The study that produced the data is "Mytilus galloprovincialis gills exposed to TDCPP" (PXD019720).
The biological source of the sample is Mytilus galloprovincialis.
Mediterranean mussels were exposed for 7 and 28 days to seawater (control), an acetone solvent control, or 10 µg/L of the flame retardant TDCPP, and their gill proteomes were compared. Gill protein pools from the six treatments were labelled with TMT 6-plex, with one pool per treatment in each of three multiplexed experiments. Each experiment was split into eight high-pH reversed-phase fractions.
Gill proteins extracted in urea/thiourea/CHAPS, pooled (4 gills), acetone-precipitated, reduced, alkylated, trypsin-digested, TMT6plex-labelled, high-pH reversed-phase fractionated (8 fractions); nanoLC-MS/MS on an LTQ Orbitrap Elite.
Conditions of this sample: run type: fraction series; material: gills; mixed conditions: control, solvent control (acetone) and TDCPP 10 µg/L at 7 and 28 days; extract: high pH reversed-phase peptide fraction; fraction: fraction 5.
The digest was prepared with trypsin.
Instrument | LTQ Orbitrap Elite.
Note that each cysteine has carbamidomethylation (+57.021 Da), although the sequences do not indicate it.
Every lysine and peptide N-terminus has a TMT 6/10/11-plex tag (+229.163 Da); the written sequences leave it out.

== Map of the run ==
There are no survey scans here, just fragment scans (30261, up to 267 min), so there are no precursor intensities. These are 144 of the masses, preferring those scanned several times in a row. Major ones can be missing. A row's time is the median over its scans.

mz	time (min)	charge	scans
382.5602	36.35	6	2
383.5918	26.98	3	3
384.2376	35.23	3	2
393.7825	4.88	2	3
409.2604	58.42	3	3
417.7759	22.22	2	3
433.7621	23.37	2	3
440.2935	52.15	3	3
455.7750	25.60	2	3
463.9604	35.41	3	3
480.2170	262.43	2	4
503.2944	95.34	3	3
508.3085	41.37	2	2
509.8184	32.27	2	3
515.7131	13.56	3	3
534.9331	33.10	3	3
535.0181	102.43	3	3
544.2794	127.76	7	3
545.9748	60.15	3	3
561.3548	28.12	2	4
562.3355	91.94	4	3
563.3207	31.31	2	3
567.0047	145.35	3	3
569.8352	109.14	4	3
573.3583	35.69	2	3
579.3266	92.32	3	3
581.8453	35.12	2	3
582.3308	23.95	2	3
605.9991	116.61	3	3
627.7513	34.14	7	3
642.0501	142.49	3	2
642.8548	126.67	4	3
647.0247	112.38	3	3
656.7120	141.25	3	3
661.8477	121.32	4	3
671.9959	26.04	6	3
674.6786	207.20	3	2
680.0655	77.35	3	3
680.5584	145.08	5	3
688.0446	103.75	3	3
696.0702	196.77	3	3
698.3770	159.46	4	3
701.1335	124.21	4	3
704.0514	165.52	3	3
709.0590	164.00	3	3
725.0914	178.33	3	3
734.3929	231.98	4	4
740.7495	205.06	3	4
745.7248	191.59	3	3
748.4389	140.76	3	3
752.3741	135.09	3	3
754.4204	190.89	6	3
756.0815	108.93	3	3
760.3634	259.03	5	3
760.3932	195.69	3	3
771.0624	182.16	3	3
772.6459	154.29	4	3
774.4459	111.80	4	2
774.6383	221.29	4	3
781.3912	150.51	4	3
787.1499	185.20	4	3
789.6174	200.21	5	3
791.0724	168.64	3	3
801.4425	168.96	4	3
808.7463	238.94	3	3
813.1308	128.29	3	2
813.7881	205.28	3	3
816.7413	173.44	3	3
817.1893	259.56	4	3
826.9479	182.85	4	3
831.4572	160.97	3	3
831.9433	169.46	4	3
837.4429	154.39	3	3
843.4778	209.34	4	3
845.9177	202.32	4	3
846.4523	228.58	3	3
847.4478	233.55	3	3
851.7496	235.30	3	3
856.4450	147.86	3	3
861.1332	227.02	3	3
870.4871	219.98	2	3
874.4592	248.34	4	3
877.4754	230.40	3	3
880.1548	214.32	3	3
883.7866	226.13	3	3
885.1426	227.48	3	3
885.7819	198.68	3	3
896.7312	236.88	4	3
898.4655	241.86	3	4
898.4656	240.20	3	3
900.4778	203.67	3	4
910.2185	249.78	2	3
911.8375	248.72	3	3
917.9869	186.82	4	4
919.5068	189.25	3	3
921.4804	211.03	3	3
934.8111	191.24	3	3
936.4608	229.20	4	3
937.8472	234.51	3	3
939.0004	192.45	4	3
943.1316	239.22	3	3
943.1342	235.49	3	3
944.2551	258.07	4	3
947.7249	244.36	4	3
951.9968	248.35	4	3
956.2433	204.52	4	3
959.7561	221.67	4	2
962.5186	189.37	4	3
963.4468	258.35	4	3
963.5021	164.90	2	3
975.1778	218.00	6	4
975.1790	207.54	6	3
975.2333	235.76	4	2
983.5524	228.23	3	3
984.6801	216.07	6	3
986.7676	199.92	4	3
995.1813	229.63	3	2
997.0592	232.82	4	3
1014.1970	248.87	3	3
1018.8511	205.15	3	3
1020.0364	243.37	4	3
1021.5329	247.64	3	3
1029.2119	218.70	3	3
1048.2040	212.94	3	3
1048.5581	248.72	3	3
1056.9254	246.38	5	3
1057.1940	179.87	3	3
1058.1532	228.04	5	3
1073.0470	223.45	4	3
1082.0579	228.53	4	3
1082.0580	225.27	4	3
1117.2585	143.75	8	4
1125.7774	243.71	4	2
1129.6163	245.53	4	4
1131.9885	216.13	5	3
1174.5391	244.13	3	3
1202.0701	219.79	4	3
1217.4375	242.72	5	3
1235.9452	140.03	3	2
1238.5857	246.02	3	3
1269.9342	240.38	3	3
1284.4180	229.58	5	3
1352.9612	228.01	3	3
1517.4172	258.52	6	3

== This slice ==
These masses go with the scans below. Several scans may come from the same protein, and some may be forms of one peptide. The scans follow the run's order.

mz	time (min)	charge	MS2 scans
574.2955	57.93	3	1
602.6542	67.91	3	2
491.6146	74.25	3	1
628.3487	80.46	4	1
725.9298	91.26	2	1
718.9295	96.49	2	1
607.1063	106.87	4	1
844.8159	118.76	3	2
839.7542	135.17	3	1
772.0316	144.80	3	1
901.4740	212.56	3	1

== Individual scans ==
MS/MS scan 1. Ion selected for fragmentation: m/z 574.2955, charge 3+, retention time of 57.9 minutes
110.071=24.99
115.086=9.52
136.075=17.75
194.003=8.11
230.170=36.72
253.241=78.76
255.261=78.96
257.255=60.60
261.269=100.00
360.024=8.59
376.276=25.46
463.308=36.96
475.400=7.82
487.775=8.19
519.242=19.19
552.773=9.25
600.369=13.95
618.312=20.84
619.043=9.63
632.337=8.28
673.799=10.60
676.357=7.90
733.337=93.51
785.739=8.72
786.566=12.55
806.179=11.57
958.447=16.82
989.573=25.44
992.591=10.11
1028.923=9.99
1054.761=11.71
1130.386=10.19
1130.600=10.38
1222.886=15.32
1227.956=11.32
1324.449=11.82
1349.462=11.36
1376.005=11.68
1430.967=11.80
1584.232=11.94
Plausible peptides:
  CEVDPQYHSK, probability 99%
Source protein: K Homology domain-containing protein (MGAL_10B007732, A0A8B6CAW3)
Identified fragments: immonium H = 110.071, immonium Y = 136.075, cleaved tag = 230.170, y1 = 376.276, y2 = 463.308, b2 = 519.242, y3 = 600.369, b3 = 618.312, b4 = 733.337, b6 = 958.447

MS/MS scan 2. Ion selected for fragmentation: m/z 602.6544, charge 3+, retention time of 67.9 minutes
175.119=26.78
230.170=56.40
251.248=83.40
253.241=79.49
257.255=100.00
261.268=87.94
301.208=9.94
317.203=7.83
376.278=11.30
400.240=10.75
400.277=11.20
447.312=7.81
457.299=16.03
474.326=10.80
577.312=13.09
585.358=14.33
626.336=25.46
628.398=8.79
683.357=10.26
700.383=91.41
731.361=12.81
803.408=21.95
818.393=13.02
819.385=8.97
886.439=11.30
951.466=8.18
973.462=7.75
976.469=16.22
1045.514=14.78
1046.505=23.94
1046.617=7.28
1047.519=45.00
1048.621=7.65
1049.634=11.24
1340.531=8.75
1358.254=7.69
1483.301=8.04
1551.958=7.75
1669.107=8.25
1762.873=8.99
Plausible peptides:
  AVGQDLGTSGSCLRR, probability 90%
Source protein: Collagen, type IV, alpha (MGAL_10B012425, A0A8B6CMT7)
Identified fragments: y1 = 175.119, cleaved tag = 230.170, b1 = 301.208, b2 = 400.277, b3 = 457.299, b4 = 585.358, b5-NH3 = 683.357, b5 = 700.383, y6-NH3 = 731.361, y7-NH3 = 818.393, y9-NH3 = 976.469

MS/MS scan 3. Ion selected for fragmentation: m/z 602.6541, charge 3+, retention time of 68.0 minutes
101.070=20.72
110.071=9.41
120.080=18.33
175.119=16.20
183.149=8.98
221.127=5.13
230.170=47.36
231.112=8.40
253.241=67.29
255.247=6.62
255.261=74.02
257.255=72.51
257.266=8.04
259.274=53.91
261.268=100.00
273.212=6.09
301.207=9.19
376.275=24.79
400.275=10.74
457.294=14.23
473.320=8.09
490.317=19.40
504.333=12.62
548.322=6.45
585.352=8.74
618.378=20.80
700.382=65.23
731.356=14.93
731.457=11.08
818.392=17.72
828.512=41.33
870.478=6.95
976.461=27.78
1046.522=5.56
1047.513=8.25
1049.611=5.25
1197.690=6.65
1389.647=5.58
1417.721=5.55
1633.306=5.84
Same precursor as scan 2 and at about the same time. The peaks in common include that scan's b1, b2, b3, b4, b5 and y1.
Plausible peptides:
  AVGQDLGTSGSCLRR, probability 99%
Source protein: Collagen, type IV, alpha (MGAL_10B012425, A0A8B6CMT7)
Identified fragments: immonium Q = 101.070, y1 = 175.119, cleaved tag = 230.170, a1 = 273.212, b1 = 301.207, b2 = 400.275, b3 = 457.294, b4 = 585.352, b5 = 700.382, y6-NH3 = 731.356, y7-NH3 = 818.392, b7 = 870.478, y9-NH3 = 976.461, y13-NH3 = 1389.647

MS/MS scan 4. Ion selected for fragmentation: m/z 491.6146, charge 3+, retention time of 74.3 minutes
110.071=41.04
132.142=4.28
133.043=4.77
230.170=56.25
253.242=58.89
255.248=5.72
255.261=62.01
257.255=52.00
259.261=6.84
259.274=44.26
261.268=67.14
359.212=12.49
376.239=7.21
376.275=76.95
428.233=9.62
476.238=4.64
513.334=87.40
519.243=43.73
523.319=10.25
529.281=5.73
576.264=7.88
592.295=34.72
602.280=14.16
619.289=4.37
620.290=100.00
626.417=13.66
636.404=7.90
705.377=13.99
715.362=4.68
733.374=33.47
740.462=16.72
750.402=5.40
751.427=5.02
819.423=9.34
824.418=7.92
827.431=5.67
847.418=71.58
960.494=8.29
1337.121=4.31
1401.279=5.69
Plausible peptides:
  ECTINIHK, probability 99%
Source protein: Large ribosomal subunit protein eL31 (MGAL_10B053997, A0A8B6G8H6)
Identified fragments: immonium H = 110.071, immonium C(cam) = 133.043, cleaved tag = 230.170, b1 = 359.212, y1 = 376.275, y2 = 513.334, b2 = 519.243, a3 = 592.295, b3-H2O = 602.280, b3 = 620.290, y3 = 626.417, a4 = 705.377, b4-H2O = 715.362, b4 = 733.374, y4 = 740.462, a5 = 819.423, b5 = 847.418, b6 = 960.494

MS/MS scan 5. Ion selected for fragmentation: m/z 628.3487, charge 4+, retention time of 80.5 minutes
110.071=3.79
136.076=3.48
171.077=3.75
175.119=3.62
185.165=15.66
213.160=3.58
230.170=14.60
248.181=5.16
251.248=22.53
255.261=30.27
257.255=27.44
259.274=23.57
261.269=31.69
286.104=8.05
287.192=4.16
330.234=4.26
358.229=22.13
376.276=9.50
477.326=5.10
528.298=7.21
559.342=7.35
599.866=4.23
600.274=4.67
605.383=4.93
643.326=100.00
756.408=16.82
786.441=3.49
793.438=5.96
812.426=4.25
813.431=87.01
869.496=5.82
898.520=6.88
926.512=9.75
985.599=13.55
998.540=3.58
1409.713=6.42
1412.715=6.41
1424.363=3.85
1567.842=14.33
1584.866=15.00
Plausible peptides:
  GAP[Oxidation]GDLGLP[Oxidation]GTDGRP[Oxidation]GIKGP[Oxidation]R, probability 75%
Source protein: Collagen, type IV, alpha (MGAL_10B012425, A0A8B6CMT7), if the peptide is right
Identified fragments: y2-NH3²⁺ = 136.076, int(P[Oxidation]G) = 171.077, y1 = 175.119, cleaved tag = 230.170, int(P[Oxidation]GD) = 286.104, b1 = 287.192, a2 = 330.234, b2 = 358.229, b4 = 528.298, y9²⁺ = 599.866, int(P[Oxidation]GTDGR) = 600.274, b5 = 643.326, b6 = 756.408, b7 = 813.431, a8 = 898.520, b8 = 926.512, y7 = 985.599, y13-NH3 = 1567.842, y13 = 1584.866

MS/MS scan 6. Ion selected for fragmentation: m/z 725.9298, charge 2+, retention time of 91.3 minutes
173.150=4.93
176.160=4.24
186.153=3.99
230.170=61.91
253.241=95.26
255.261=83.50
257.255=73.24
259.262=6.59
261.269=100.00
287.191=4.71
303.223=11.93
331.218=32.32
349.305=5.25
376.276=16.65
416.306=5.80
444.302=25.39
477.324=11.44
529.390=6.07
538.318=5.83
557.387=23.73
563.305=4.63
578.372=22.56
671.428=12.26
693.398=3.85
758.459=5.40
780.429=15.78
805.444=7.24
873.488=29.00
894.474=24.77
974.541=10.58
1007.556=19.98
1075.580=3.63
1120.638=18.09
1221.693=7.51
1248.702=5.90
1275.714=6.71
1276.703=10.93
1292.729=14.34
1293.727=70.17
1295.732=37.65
Plausible peptides:
  TLLNSDTTK, probability 99%
Source protein: Carbonic anhydrase (MGAL_10B056344, A0A8B6EJ38)
Identified fragments: cleaved tag = 230.170, a1 = 303.223, b1 = 331.218, y1 = 376.276, a2 = 416.306, b2 = 444.302, y2 = 477.324, a3 = 529.390, b3 = 557.387, y3 = 578.372, b4 = 671.428, y4 = 693.398, b5 = 758.459, y5 = 780.429, b6 = 873.488, y6 = 894.474, b7 = 974.541, y7 = 1007.556, b8 = 1075.580, y8 = 1120.638

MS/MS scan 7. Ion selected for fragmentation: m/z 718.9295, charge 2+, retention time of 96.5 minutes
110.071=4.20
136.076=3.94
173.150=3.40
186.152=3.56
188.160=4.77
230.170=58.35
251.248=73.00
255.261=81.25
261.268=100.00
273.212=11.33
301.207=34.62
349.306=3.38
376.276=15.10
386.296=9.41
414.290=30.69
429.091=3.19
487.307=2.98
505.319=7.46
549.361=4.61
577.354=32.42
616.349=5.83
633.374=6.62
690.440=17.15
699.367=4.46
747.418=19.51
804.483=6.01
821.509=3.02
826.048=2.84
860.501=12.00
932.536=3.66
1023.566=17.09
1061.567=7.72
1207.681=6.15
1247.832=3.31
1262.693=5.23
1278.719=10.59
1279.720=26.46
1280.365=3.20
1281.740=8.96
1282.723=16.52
Plausible peptides:
  AIYINQEK, probability 99%
Source protein: HD domain-containing protein (MGAL_10B050813, A0A8B6E047)
Identified fragments: immonium Y = 136.076, cleaved tag = 230.170, a1 = 273.212, b1 = 301.207, y1 = 376.276, a2 = 386.296, b2 = 414.290, y2-H2O = 487.307, y2 = 505.319, a3 = 549.361, b3 = 577.354, y3-NH3 = 616.349, y3 = 633.374, b4 = 690.440, y4 = 747.418, b5 = 804.483, y5 = 860.501, b6 = 932.536, y6 = 1023.566, b7 = 1061.567

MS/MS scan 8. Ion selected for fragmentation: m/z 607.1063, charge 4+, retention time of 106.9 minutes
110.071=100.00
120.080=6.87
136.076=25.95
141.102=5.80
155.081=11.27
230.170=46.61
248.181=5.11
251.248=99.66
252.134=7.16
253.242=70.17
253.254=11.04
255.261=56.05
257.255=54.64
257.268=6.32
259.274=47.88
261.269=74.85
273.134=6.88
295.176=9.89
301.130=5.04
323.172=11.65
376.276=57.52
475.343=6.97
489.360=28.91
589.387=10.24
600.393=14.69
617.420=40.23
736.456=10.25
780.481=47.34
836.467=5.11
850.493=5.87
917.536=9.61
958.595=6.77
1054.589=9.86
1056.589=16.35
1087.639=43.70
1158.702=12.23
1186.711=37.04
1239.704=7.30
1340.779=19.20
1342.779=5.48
Plausible peptides:
  KEEIEVPGPAHYQIK, probability 99%
Source protein: Sperm-tail PG-rich repeat-containing protein 2 (MGAL_10B022524, A0A8B6CR00)
Identified fragments: immonium H = 110.071, immonium Y = 136.076, int(PG) = 155.081, cleaved tag = 230.170, int(PGP) = 252.134, int(HY-CO) = 273.134, int(HY) = 301.130, int(PGPA) = 323.172, y1 = 376.276, y2 = 489.360, y3-NH3 = 600.393, y3 = 617.420, y4 = 780.481, y5 = 917.536, b4 = 958.595, b5 = 1087.639, b6 = 1186.711, y9 = 1239.704, b8 = 1340.779

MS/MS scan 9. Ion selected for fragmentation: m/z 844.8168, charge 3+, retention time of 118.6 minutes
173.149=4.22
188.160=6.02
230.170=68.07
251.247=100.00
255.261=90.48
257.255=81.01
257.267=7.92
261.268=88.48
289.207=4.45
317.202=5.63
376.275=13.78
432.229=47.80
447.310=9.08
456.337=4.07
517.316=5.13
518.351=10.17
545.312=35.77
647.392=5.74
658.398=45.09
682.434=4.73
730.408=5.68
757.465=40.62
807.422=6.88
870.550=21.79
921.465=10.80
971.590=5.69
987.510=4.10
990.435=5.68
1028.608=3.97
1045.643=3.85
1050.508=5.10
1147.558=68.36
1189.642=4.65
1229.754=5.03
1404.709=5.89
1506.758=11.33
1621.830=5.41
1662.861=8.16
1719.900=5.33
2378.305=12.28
Plausible peptides:
  SDIIVITGKPENCEAAK, probability 99%
Source protein: K Homology domain-containing protein (MGAL_10B007732, A0A8B6CAW3)
Identified fragments: cleaved tag = 230.170, a1 = 289.207, b1 = 317.202, y1 = 376.275, b2 = 432.229, y2 = 447.310, a3 = 517.316, y3 = 518.351, b3 = 545.312, y4 = 647.392, b4 = 658.398, b5 = 757.465, y5 = 807.422, b6 = 870.550, y6 = 921.465, b7 = 971.590, b8 = 1028.608, y7 = 1050.508, y8 = 1147.558

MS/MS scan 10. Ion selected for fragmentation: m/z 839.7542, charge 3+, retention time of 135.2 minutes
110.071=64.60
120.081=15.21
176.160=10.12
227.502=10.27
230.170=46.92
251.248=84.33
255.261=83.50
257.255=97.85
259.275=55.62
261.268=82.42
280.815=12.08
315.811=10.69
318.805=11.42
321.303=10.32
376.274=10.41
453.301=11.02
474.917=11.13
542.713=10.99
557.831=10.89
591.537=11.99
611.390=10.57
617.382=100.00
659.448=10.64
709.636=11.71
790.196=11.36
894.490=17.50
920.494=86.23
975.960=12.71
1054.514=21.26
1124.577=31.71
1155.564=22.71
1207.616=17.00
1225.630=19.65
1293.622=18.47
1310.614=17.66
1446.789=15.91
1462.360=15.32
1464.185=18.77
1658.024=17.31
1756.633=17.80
Plausible peptides:
  LGIYEDFGTHTCGGYPGSK, probability 90%
Source protein: Alpha-galactosidase (MGAL_10B003662, A0A8B6CG44)
Identified fragments: immonium H = 110.071, immonium F = 120.081, cleaved tag = 230.170, y1 = 376.274, y4 = 617.382, y7 = 894.490, b6 = 920.494, y8 = 1054.514, b8 = 1124.577, y9 = 1155.564, b9-H2O = 1207.616, b9 = 1225.630

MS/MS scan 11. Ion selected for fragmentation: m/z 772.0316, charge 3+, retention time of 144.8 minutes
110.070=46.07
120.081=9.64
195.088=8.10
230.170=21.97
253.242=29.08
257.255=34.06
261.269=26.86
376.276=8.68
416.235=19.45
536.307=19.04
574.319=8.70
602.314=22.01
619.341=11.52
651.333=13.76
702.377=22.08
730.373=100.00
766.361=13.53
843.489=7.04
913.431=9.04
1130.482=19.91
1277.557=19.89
Plausible peptides:
  GEWQHGLFGCFDDCK, probability 99%
Source protein: Uncharacterized protein (MGAL_10B007733, A0A8B6DSI8)
Identified fragments: immonium H = 110.070, immonium F = 120.081, int(HG) = 195.088, cleaved tag = 230.170, y1 = 376.276, b2 = 416.235, y2 = 536.307, a3 = 574.319, b3 = 602.314, y3 = 651.333, a4 = 702.377, b4 = 730.373, y4 = 766.361, y5 = 913.431, y7 = 1130.482, y8 = 1277.557

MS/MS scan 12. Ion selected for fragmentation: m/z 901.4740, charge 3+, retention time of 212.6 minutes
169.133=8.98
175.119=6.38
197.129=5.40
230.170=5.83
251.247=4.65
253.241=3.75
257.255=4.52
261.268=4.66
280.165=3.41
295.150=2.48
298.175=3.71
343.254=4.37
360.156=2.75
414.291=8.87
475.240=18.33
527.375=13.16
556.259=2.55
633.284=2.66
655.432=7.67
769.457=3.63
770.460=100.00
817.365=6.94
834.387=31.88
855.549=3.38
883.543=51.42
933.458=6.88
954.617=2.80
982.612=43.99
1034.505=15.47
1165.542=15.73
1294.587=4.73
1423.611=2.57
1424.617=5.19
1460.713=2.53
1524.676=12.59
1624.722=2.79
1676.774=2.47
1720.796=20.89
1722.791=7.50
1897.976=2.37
Plausible peptides:
  LALQDLVPVTEEMTVPFDYHR, probability 99%
Source protein: K Homology domain-containing protein (MGAL_10B007732, A0A8B6CAW3)
Identified fragments: int(VP-CO) = 169.133, y1 = 175.119, int(VP) = 197.129, cleaved tag = 230.170, int(PVT-H2O) = 280.165, y2-NH3 = 295.150, int(PVT) = 298.175, b1 = 343.254, int(PFD) = 360.156, b2 = 414.291, y3 = 475.240, b3 = 527.375, int(PVTEE) = 556.259, b4 = 655.432, b5 = 770.460, y6-NH3 = 817.365, y6 = 834.387, a6 = 855.549, b6 = 883.543, y7 = 933.458, a7 = 954.617, b7 = 982.612, y8 = 1034.505, y9 = 1165.542, y10 = 1294.587, y12 = 1524.676, y14 = 1720.796

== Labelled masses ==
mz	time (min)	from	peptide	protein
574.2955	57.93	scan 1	CEVDPQYHSK	K Homology domain-containing protein (A0A8B6CAW3)
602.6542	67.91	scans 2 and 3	AVGQDLGTSGSCLRR	Collagen, type IV, alpha (A0A8B6CMT7)
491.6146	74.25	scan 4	ECTINIHK	Large ribosomal subunit protein eL31 (A0A8B6G8H6)
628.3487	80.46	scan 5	GAP[Oxidation]GDLGLP[Oxidation]GTDGRP[Oxidation]GIKGP[Oxidation]R (uncertain)	Collagen, type IV, alpha (A0A8B6CMT7), if the peptide is right
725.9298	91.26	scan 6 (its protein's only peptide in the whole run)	TLLNSDTTK	Carbonic anhydrase (A0A8B6EJ38) (rests on one peptide)
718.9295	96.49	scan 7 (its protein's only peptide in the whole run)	AIYINQEK	HD domain-containing protein (A0A8B6E047) (rests on one peptide)
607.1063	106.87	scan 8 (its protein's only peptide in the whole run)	KEEIEVPGPAHYQIK	Sperm-tail PG-rich repeat-containing protein 2 (A0A8B6CR00) (rests on one peptide)
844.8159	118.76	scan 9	SDIIVITGKPENCEAAK	K Homology domain-containing protein (A0A8B6CAW3)
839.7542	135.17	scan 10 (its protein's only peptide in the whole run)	LGIYEDFGTHTCGGYPGSK	Alpha-galactosidase (A0A8B6CG44) (rests on one peptide)
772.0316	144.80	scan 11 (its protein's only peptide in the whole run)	GEWQHGLFGCFDDCK	Uncharacterized protein (A0A8B6DSI8) (rests on one peptide)
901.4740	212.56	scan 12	LALQDLVPVTEEMTVPFDYHR	K Homology domain-containing protein (A0A8B6CAW3)

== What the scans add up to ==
- Scans 1, 9 and 12: 3 peptides of K Homology domain-containing protein (MGAL_10B007732, A0A8B6CAW3). These scans cover residues 946-983 and 1055-1064 of its 1268 residues.